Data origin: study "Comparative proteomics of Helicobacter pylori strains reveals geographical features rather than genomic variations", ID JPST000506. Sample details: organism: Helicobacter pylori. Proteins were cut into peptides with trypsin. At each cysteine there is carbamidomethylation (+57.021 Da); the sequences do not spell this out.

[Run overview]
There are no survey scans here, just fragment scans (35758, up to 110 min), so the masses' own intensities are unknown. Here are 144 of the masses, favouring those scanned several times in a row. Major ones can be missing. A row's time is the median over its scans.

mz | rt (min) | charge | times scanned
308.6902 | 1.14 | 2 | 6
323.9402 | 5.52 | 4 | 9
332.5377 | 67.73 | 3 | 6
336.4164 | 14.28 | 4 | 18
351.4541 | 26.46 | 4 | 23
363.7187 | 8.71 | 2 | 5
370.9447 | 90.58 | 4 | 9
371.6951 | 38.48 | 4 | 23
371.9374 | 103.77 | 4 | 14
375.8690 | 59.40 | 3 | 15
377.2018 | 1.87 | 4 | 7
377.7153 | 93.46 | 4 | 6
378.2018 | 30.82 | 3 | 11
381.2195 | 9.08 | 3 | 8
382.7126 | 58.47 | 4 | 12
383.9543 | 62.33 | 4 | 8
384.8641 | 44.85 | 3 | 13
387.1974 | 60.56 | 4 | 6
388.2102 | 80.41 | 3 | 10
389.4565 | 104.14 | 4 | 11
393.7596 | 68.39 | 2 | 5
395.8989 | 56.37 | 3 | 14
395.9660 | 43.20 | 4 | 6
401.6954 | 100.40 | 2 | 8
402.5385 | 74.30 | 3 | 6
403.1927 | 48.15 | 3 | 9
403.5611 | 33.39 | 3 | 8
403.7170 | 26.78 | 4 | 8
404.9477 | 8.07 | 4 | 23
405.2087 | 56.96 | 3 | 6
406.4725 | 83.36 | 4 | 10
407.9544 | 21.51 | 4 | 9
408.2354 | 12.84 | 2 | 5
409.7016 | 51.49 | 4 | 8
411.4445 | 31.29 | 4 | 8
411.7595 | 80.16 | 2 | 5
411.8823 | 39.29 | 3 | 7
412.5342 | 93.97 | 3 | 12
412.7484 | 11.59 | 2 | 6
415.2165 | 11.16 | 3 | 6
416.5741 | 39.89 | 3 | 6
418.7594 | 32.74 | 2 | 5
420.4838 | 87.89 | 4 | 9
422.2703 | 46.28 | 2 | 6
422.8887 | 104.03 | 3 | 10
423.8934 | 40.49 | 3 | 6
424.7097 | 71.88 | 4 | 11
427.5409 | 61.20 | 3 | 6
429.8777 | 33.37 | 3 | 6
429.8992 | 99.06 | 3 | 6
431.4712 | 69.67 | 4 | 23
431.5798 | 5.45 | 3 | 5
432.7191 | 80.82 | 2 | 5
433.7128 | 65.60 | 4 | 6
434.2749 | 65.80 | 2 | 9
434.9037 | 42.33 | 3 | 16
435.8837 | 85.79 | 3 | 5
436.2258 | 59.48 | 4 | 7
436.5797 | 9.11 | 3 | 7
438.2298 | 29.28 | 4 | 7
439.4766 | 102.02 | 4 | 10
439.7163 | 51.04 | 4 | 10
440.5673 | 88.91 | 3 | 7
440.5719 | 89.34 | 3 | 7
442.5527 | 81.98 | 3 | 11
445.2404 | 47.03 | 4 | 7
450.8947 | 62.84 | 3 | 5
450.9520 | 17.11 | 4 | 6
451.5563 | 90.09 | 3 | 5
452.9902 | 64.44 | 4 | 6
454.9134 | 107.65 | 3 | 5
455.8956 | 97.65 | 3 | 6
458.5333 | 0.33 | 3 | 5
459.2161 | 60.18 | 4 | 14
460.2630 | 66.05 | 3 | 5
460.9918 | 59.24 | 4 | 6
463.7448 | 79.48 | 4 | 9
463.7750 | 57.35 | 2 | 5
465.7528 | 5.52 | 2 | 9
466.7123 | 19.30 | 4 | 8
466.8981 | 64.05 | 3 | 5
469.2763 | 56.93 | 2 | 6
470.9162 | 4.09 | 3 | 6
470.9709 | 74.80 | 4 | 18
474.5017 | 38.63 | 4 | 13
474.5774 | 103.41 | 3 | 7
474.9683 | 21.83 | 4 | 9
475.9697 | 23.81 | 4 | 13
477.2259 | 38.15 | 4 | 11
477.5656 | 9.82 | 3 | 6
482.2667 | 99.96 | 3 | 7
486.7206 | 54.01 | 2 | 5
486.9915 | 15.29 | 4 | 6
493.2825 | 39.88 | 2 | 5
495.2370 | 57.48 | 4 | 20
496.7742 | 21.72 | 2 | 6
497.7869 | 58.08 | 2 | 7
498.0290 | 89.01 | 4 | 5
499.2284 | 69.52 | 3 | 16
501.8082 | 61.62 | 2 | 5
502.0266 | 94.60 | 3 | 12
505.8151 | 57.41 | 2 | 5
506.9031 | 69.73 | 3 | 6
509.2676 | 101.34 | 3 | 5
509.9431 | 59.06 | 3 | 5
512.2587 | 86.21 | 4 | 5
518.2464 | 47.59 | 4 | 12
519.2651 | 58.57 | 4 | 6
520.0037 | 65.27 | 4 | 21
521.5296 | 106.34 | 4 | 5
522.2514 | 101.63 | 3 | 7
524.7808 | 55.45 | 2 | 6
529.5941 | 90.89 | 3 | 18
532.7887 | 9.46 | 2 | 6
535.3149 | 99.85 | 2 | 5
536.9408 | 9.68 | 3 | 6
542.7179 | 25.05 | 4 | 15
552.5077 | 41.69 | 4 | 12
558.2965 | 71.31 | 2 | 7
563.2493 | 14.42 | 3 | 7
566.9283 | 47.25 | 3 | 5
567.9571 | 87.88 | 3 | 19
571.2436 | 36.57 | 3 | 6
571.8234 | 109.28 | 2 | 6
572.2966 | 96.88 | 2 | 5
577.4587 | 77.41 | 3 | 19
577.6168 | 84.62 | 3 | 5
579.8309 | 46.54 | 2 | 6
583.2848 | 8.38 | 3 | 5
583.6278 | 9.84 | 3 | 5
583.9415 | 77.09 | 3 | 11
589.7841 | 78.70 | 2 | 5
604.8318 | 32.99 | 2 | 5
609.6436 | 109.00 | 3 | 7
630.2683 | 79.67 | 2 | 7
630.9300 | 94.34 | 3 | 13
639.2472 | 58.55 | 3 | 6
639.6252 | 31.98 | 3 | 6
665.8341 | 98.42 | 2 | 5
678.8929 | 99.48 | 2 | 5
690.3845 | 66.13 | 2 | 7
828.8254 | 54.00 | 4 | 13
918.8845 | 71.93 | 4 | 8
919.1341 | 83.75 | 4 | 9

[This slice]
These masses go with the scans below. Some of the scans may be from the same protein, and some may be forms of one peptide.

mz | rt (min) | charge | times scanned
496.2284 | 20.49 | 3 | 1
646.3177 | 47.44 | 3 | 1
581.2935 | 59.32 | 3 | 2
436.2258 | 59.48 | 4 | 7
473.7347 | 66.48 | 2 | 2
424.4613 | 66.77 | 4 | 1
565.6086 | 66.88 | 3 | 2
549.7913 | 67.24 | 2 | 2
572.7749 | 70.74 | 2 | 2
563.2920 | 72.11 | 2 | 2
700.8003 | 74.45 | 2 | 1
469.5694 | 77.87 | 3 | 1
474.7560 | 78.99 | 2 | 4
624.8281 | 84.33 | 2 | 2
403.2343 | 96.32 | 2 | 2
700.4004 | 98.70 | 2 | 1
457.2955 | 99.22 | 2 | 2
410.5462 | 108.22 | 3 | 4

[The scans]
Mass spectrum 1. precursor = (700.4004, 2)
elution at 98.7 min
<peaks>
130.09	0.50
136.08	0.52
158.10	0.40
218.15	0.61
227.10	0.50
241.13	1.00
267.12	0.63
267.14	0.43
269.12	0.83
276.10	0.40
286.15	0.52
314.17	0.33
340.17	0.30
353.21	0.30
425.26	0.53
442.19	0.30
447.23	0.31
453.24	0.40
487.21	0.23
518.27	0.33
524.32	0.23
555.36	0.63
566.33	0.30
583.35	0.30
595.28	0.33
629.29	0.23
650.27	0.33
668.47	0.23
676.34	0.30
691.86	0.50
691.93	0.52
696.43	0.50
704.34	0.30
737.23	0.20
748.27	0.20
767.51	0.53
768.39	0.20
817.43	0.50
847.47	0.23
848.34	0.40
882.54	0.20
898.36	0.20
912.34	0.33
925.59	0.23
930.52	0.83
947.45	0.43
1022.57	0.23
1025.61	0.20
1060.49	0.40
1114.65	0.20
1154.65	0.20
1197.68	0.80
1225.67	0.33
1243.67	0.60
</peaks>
Fragment assignments:
mz,ion
447.23,y5
518.27,y6
1114.65,y12
286.15,b2
583.35,b5
882.54,b8
1154.65,b12
1225.67,b13
1025.61,y11-H2O
269.12,b2-NH3
566.33,b5-NH3
555.36,a5
1197.68,a13
Top candidate: REALLIVSASGGAR
Confidence: good
Source protein: a variant or close relative of Acetyl-coenzyme A carboxylase carboxyl transferase subunit beta (accD, A0ABD6QZ37)

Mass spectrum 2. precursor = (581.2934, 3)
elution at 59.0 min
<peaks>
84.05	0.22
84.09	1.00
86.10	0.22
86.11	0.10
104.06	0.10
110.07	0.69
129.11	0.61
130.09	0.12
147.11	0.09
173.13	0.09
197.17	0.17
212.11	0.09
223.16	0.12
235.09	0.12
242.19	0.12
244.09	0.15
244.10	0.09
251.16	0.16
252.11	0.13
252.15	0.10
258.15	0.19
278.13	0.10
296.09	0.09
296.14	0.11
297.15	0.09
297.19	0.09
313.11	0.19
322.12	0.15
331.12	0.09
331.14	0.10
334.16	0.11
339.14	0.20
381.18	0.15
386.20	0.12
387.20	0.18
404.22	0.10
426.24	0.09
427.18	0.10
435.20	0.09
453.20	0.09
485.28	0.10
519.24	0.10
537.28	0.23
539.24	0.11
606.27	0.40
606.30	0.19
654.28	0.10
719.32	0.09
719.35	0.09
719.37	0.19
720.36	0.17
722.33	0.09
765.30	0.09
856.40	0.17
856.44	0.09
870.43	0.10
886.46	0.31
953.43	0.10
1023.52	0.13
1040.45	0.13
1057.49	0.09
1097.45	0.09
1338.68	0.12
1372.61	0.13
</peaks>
Fragment assignments:
mz,ion
147.11,y1
404.22,y3
519.24,y4
606.27,y5
719.35,y6
1057.49,y9
1372.61,y12
242.19,b2
485.28,b4
886.46,b8
1023.52,b9
1338.68,b12
130.09,y1-NH3
258.15,y2-H2O
386.20,y3-H2O
953.43,y8-NH3
1040.45,y9-NH3
331.12,internal QDS
339.14,internal SNH
Top candidate: KLQDSISNHLSDQEK
Confidence: firm
Source protein: a variant or close relative of L-glutamate gamma-semialdehyde dehydrogenase (A0A6F8ESG6)

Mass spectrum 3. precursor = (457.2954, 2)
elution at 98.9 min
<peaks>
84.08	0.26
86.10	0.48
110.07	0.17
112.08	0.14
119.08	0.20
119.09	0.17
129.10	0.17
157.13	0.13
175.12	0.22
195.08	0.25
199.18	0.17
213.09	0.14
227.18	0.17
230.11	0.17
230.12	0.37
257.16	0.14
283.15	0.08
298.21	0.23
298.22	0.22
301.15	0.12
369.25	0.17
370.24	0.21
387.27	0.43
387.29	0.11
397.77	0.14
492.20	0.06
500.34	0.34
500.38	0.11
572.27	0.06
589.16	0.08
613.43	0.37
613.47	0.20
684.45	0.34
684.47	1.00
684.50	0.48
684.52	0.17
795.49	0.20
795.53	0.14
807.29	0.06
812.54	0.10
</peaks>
Fragment assignments:
mz,ion
387.27,y3
500.34,y4
613.43,y5
684.47,y6
812.54,y7
230.11,b2
301.15,b3
257.16,y2-NH3
369.25,y3-H2O
370.24,y3-NH3
795.49,y7-NH3
298.21,internal ALI
Top candidate: TQALIIVR
Confidence: good
Source protein: Flagella basal body P-ring formation protein FlgA (DD776_07985, A0A496J5P8)

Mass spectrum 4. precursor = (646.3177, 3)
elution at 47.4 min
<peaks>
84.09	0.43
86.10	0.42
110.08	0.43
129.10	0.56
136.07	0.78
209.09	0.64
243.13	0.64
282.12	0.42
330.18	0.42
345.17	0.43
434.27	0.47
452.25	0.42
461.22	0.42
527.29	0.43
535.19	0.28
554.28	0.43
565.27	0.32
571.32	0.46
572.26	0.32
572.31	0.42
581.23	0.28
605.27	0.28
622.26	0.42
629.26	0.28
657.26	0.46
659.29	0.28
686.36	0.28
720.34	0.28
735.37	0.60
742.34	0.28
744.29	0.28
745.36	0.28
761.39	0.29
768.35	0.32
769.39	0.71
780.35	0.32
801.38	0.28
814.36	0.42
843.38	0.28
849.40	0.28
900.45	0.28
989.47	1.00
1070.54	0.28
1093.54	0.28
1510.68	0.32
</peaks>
Fragment assignments:
mz,ion
527.29,y5
769.39,y7
989.47,y9
330.18,b3
572.31,b5
735.37,b6
849.40,b7
1070.54,y10-H2O
554.28,b5-H2O
86.10,L/I immonium
136.07,Y immonium
Top candidate: NKSEIYNVGYNQGHSVK
Confidence: good
Source protein: UDP-glucose 4-epimerase (AM496_02940, A0ABD4B601)

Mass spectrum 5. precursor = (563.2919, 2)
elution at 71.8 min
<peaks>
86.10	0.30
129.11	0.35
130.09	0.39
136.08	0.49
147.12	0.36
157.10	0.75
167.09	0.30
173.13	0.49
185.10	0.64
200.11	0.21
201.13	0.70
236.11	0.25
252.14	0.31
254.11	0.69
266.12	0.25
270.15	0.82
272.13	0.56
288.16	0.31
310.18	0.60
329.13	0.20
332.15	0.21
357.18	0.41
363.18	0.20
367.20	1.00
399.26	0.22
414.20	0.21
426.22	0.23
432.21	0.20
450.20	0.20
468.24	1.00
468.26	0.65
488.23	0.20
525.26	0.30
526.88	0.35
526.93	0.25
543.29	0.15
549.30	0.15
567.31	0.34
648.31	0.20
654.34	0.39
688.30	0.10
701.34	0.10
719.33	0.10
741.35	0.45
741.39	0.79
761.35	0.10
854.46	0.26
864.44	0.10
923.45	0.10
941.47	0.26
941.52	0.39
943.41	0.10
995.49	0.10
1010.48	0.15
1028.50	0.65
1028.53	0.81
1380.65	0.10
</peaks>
Fragment assignments:
mz,ion
367.20,y3
468.24,y4
567.31,y5
654.34,y6
854.46,y8
1028.53,y10
272.13,b3
549.30,y5-H2O
254.11,b3-H2O
136.08,Y immonium
Top candidate: PSSLSSVTGYK
Confidence: firm
Source protein: L-glutamate gamma-semialdehyde dehydrogenase (A0A6F8ESG6)

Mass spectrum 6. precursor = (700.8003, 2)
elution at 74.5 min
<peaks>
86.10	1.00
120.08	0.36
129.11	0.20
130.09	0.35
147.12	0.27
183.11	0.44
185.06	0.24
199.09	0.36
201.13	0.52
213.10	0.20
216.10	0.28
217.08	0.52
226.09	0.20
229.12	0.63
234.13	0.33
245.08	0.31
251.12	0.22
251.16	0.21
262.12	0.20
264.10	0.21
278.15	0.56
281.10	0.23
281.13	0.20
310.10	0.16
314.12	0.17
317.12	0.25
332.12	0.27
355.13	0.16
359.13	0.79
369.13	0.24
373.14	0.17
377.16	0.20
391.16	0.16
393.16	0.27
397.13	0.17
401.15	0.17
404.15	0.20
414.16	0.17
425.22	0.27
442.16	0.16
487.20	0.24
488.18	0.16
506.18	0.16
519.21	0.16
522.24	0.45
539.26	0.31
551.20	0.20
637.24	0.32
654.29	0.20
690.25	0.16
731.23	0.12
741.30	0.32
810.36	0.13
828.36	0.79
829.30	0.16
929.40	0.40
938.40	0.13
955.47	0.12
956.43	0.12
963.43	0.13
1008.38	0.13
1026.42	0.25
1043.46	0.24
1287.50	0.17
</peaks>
Fragment assignments:
mz,ion
278.15,y2
425.22,y3
539.26,y4
654.29,y5
828.36,y7
929.40,y8
1043.46,y9
522.24,y9 2+
1287.50,y11
229.12,b2
1026.42,y9-NH3
201.13,a2
393.16,internal NFM
Top candidate: LDENTSSDNFMK
Confidence: firm
Source protein: L-glutamate gamma-semialdehyde dehydrogenase (A0A6F8ESG6)

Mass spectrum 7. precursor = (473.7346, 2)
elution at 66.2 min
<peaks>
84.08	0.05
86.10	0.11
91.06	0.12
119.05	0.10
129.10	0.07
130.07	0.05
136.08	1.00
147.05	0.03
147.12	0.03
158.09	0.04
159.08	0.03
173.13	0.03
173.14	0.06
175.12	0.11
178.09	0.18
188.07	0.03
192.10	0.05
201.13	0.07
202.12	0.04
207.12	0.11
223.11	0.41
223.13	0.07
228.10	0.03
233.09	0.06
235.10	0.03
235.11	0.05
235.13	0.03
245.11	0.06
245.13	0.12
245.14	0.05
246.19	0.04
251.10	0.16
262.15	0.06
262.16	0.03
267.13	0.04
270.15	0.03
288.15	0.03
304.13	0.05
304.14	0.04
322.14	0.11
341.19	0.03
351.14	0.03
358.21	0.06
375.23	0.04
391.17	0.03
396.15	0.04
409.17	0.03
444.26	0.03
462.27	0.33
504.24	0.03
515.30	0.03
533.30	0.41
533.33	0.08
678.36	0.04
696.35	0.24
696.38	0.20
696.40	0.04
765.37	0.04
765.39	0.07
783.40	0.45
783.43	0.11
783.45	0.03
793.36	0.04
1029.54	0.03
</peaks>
Fragment assignments:
mz,ion
175.12,y1
262.15,y2
375.23,y3
462.27,y4
533.30,y5
696.38,y6
783.40,y7
251.10,b2
158.09,y1-NH3
245.13,y2-NH3
358.21,y3-NH3
444.26,y4-H2O
223.13,y4-NH3 2+
515.30,y5-H2O
678.36,y6-H2O
765.39,y7-H2O
233.09,b2-H2O
396.15,b3-H2O
223.11,a2
322.14,internal SYA
409.17,internal SYAS
Top candidate: YSYASLSR
Confidence: firm
Source protein: 50S ribosomal protein L22 (NCTC13094_01091, A0A377RSZ9)

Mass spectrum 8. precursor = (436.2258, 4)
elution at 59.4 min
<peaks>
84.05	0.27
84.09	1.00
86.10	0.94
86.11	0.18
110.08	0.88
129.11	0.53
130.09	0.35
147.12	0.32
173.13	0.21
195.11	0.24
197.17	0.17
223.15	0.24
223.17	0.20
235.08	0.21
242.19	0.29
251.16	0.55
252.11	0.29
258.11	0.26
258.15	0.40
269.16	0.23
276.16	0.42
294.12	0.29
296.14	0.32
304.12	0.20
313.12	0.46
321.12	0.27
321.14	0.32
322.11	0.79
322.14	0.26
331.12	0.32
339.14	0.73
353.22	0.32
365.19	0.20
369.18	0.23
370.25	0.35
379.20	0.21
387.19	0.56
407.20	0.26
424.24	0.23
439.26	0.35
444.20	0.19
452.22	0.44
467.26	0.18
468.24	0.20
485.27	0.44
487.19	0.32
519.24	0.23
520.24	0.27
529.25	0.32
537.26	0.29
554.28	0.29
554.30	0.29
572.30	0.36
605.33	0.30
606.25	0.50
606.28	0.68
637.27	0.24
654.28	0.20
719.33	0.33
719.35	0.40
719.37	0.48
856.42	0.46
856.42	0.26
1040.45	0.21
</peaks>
Same neutral mass as scan 2, at another charge and at about the same time. The peaks in common include scan 2's b2, b4, y4, y5 and y6.
Fragment assignments:
mz,ion
276.16,y2
519.24,y4
606.28,y5
719.35,y6
856.42,y7
529.25,y9 2+
242.19,b2
485.27,b4
572.30,b5
387.19,y3-NH3
1040.45,y9-NH3
520.24,y9-H2O 2+
353.22,b3-NH3
467.26,b4-H2O
468.24,b4-NH3
554.30,b5-H2O
331.12,internal QDS
339.14,internal SNH
365.19,internal NHL
Top candidate: KLQDSISNHLSDQEK
Confidence: firm
Source protein: a variant or close relative of L-glutamate gamma-semialdehyde dehydrogenase (A0A6F8ESG6)

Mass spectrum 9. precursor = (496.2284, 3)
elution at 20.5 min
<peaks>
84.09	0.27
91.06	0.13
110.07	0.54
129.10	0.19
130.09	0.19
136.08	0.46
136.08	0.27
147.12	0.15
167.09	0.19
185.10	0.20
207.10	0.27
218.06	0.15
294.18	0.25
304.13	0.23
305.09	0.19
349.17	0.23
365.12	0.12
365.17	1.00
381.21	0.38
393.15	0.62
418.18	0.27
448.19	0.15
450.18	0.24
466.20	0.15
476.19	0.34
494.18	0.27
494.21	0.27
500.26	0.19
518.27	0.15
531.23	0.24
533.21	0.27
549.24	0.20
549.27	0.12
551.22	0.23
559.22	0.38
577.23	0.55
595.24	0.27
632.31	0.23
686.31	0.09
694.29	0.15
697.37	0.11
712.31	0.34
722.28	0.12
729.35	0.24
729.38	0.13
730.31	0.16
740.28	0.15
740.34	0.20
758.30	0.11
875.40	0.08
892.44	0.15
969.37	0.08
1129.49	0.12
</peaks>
Fragment assignments:
mz,ion
294.18,y2
381.21,y3
518.27,y4
632.31,y5
729.38,y6
892.44,y7
393.15,b4
494.21,b5
595.24,b6
758.30,b7
500.26,y4-H2O
875.40,y7-NH3
476.19,b5-H2O
577.23,b6-H2O
466.20,a5
730.31,a7
110.07,H immonium
136.08,Y immonium
Top candidate: (pyro)-QSGHTTYPNHSFK
Confidence: firm
Source protein: L-glutamate gamma-semialdehyde dehydrogenase (A0A6F8ESG6)

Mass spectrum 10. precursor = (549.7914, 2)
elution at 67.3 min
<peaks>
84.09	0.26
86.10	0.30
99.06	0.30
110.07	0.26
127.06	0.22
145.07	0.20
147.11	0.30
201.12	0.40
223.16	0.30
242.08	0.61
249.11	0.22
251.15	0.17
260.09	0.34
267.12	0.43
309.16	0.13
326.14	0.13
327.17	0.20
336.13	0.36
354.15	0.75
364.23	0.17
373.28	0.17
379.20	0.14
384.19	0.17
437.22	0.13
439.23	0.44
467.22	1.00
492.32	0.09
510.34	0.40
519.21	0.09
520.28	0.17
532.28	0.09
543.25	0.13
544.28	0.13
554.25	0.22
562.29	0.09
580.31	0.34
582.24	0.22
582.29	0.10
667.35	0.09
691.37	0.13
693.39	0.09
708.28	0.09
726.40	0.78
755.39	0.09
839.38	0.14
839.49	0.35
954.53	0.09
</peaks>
Fragment assignments:
mz,ion
147.11,y1
373.28,y3
510.34,y4
839.49,y7
954.53,y8
260.09,b3
839.38,b8
242.08,b3-H2O
708.28,b7-H2O
467.22,internal ISEH
Top candidate: GSDISEHLLK
Confidence: firm
Source protein: L-glutamate gamma-semialdehyde dehydrogenase (A0A6F8ESG6)

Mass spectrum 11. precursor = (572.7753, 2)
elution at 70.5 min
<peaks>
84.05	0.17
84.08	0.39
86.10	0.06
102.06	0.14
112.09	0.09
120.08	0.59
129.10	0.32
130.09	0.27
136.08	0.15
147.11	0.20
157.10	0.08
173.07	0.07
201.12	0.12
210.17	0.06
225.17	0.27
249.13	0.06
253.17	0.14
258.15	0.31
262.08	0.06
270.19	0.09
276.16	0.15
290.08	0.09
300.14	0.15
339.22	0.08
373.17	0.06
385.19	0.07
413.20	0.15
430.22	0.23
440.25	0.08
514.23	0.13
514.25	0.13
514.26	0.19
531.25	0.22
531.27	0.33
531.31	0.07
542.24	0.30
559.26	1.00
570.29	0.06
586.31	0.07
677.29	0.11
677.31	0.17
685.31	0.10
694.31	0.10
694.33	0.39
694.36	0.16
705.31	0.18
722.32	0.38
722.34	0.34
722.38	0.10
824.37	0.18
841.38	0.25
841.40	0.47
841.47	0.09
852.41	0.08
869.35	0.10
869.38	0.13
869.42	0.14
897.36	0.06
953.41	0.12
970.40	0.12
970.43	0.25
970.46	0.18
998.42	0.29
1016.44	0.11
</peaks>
Fragment assignments:
mz,ion
147.11,y1
276.16,y2
270.19,b2
430.22,b3
559.26,b4
722.32,b5
869.38,b6
130.09,y1-NH3
970.43,y7-H2O
253.17,b2-NH3
413.20,b3-NH3
542.24,b4-NH3
705.31,b5-NH3
531.27,a4
694.33,a5
841.40,a6
136.08,Y immonium
Top candidate: RLCEYFEK
Confidence: firm
Source protein: DNA polymerase I (polA, P56105)

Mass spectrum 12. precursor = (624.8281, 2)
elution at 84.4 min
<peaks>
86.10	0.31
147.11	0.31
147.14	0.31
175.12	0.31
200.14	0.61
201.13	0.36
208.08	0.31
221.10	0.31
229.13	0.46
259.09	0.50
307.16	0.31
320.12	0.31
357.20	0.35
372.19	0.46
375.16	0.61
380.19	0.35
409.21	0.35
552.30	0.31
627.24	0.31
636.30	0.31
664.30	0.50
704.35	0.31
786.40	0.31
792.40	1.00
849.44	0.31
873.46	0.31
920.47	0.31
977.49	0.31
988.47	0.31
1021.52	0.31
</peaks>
Fragment assignments: nothing assigned
Top candidate: unknown

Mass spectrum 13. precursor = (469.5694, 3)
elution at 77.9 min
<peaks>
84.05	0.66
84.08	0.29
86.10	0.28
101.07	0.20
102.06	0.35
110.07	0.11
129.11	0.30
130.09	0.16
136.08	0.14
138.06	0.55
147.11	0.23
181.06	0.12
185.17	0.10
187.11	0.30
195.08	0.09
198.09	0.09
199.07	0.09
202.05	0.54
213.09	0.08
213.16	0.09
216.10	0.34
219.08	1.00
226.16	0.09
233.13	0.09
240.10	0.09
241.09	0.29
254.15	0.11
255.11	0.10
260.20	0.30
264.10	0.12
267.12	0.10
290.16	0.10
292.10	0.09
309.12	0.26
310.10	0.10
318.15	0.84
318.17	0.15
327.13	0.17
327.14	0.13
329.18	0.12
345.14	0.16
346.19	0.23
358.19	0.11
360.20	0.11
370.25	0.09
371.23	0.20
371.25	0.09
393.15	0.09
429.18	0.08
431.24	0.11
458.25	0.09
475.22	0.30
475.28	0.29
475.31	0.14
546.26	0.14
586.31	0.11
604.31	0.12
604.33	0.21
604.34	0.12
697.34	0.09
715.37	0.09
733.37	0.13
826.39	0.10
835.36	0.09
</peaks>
Fragment assignments:
mz,ion
147.11,y1
260.20,y2
475.28,y4
604.33,y5
733.37,y6
219.08,b2
318.15,b3
546.26,b5
371.23,y3-NH3
715.37,y6-H2O
358.19,y6-H2O 2+
586.31,y10-NH3 2+
254.15,b3-CH4SO
290.16,a3
329.18,internal SQL
345.14,internal ESQ
475.22,internal M(ox)VLD
86.10,L/I immonium
Top candidate: AM(ox)VLDQEESQLK
Confidence: firm
Source protein: L-glutamate gamma-semialdehyde dehydrogenase (A0A6F8ESG6)

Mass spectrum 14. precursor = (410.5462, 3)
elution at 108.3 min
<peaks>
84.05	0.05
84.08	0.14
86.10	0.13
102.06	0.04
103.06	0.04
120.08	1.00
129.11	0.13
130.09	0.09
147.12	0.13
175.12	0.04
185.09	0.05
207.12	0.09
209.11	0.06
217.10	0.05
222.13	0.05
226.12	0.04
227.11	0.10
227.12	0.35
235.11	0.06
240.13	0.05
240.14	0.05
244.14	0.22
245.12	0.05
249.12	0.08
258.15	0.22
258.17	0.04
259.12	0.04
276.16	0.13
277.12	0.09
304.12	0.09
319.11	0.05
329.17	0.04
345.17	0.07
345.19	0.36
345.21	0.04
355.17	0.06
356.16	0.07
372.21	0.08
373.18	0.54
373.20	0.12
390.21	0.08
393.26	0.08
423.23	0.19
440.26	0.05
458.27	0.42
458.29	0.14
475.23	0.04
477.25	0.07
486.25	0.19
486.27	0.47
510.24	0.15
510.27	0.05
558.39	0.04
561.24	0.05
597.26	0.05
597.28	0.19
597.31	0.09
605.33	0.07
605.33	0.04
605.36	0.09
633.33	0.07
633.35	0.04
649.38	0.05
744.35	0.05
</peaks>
Fragment assignments:
mz,ion
276.16,y2
423.23,y3
597.28,y5
744.35,y6
244.14,b2
373.18,b3
486.27,b4
633.33,b5
130.09,y1-NH3
258.15,y2-H2O
227.12,b2-NH3
355.17,b3-H2O
356.16,b3-NH3
345.19,a3
458.27,a4
102.06,E immonium
Top candidate: SREIFSSFEK
Confidence: firm
Source protein: L-glutamate gamma-semialdehyde dehydrogenase (A0A6F8ESG6)

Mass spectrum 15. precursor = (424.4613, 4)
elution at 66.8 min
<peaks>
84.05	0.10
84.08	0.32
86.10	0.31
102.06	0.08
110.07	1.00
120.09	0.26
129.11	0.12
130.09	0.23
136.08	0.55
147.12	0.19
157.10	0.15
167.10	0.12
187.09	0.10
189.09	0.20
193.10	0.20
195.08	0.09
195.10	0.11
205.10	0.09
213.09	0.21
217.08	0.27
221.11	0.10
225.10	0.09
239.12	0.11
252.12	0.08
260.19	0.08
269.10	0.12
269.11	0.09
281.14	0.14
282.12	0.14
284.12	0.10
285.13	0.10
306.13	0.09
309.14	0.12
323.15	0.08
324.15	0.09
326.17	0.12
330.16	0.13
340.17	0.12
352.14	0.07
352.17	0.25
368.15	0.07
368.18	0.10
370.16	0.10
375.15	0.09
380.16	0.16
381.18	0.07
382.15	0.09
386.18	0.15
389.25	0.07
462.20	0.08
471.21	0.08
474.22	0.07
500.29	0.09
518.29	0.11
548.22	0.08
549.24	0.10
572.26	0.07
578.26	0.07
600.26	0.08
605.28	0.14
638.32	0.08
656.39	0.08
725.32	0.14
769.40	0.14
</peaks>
Fragment assignments:
mz,ion
769.40,y7
217.08,b2
330.16,b3
725.32,b13 2+
130.09,y1-NH3
638.32,y6-NH3
189.09,a2
136.08,Y immonium
Top candidate: SEIYNVGYNQGHSVK
Confidence: good
Source protein: UDP-glucose 4-epimerase (AM496_02940, A0ABD4B601)

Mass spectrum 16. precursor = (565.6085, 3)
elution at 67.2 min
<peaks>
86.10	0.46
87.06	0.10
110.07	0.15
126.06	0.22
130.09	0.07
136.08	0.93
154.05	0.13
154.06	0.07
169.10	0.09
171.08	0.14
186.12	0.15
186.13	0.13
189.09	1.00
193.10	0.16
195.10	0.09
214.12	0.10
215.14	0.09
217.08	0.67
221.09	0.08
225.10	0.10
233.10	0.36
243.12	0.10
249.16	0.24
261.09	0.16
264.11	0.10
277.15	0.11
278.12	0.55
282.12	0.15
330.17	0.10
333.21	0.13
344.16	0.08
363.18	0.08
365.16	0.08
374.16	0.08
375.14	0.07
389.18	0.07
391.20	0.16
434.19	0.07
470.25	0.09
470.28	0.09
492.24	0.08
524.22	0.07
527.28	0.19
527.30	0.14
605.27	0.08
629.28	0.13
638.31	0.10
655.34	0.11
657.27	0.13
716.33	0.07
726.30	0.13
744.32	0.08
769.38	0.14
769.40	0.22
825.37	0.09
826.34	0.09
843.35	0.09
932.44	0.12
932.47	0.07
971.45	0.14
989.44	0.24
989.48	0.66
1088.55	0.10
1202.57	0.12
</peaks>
Same neutral mass as scan 15, in a different charge state and at about the same time. Shared peaks include that scan's b2, b3 and y7.
Fragment assignments:
mz,ion
333.21,y3
470.28,y4
527.30,y5
655.34,y6
769.40,y7
932.47,y8
989.48,y9
1088.55,y10
1202.57,y11
217.08,b2
330.17,b3
130.09,y1-NH3
638.31,y6-NH3
971.45,y9-H2O
716.33,b13-H2O 2+
189.09,a2
193.10,internal GY-CO
214.12,internal NV
221.09,internal GY
225.10,internal HS
264.11,internal GHS-H2O
282.12,internal GHS
391.20,internal IYN
86.10,L/I immonium
110.07,H immonium
136.08,Y immonium
Top candidate: SEIYNVGYNQGHSVK
Confidence: firm
Source protein: UDP-glucose 4-epimerase (AM496_02940, A0ABD4B601)

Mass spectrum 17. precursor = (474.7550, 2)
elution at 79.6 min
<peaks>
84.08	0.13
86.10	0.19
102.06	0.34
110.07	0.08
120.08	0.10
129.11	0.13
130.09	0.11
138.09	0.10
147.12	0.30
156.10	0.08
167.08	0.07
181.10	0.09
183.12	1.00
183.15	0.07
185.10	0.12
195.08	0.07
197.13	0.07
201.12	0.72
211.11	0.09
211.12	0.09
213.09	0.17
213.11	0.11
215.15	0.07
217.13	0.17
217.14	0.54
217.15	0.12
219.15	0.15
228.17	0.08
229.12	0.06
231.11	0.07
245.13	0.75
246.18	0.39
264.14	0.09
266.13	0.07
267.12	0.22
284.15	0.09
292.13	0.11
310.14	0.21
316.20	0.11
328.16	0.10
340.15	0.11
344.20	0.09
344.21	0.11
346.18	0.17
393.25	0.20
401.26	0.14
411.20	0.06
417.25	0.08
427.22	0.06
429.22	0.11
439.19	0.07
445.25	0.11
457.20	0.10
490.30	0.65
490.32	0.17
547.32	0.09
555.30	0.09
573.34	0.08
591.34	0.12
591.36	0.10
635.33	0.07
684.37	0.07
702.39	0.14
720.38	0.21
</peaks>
Fragment assignments:
mz,ion
147.12,y1
246.18,y2
393.25,y3
490.30,y4
591.34,y5
720.38,y6
229.12,b2
228.17,y2-H2O
573.34,y5-H2O
702.39,y6-H2O
211.11,b2-H2O
340.15,b3-H2O
201.12,a2
344.20,internal PFV
427.22,internal VETP
445.25,internal TPFV
Top candidate: EVETPFVK
Confidence: good
Other possibilities: DIETPFVK (speculative)
Source protein: a variant or close relative of DNA polymerase I (polA, P56105)

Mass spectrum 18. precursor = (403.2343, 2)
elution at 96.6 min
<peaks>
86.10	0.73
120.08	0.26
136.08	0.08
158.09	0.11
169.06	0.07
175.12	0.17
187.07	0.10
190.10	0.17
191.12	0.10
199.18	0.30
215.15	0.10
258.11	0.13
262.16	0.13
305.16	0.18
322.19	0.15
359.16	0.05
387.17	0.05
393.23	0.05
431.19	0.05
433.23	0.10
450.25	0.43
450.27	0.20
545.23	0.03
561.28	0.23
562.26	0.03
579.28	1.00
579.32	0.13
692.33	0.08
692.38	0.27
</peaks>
Fragment assignments:
mz,ion
175.12,y1
322.19,y2
393.23,y3
450.25,y4
579.28,y5
692.38,y6
158.09,y1-NH3
305.16,y2-NH3
433.23,y4-NH3
561.28,y5-H2O
562.26,y5-NH3
199.18,a2
258.11,internal EGA
120.08,F immonium
Top candidate: LLEGAFR
Confidence: firm
Source protein: 50S ribosomal protein L22 (NCTC13094_01091, A0A377RSZ9)

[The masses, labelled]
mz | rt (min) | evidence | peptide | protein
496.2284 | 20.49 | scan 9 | (pyro)-QSGHTTYPNHSFK | L-glutamate gamma-semialdehyde dehydrogenase (A0A6F8ESG6)
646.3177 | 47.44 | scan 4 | NKSEIYNVGYNQGHSVK | UDP-glucose 4-epimerase (A0ABD4B601)
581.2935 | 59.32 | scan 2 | KLQDSISNHLSDQEK | a variant or close relative of L-glutamate gamma-semialdehyde dehydrogenase (A0A6F8ESG6)
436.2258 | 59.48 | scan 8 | KLQDSISNHLSDQEK | a variant or close relative of L-glutamate gamma-semialdehyde dehydrogenase (A0A6F8ESG6)
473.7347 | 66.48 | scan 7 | YSYASLSR | 50S ribosomal protein L22 (A0A377RSZ9)
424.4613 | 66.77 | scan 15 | SEIYNVGYNQGHSVK | UDP-glucose 4-epimerase (A0ABD4B601)
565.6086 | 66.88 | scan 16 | SEIYNVGYNQGHSVK | UDP-glucose 4-epimerase (A0ABD4B601)
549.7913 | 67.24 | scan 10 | GSDISEHLLK | L-glutamate gamma-semialdehyde dehydrogenase (A0A6F8ESG6)
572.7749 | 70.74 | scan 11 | RLCEYFEK | polA
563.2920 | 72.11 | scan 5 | PSSLSSVTGYK | L-glutamate gamma-semialdehyde dehydrogenase (A0A6F8ESG6)
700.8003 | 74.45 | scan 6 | LDENTSSDNFMK | L-glutamate gamma-semialdehyde dehydrogenase (A0A6F8ESG6)
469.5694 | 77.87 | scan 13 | AM(ox)VLDQEESQLK | L-glutamate gamma-semialdehyde dehydrogenase (A0A6F8ESG6)
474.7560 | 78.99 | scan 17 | EVETPFVK | a variant or close relative of polA
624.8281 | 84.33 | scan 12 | unknown | -
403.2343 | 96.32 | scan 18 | LLEGAFR | 50S ribosomal protein L22 (A0A377RSZ9)
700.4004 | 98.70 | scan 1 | REALLIVSASGGAR | a variant or close relative of accD
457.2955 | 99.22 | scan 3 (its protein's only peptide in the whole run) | TQALIIVR | Flagella basal body P-ring formation protein FlgA (A0A496J5P8) (rests on one peptide)
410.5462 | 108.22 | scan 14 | SREIFSSFEK | L-glutamate gamma-semialdehyde dehydrogenase (A0A6F8ESG6)

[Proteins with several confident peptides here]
- Scans 2, 5, 6, 8, 9, 10, 13 and 14: 7 peptides of L-glutamate gamma-semialdehyde dehydrogenase (A0A6F8ESG6) or of its close relatives.
- Scans 4, 15 and 16: 2 peptides of UDP-glucose 4-epimerase (AM496_02940, A0ABD4B601). These scans cover residues 261-277 of its 344 residues.
- Scans 7 and 18: 2 peptides of 50S ribosomal protein L22 (NCTC13094_01091, A0A377RSZ9). These scans cover residues 20-26 and 128-135 of its 218 residues.
- Scans 11 and 17: 2 peptides of DNA polymerase I (polA, P56105) or of its close relatives.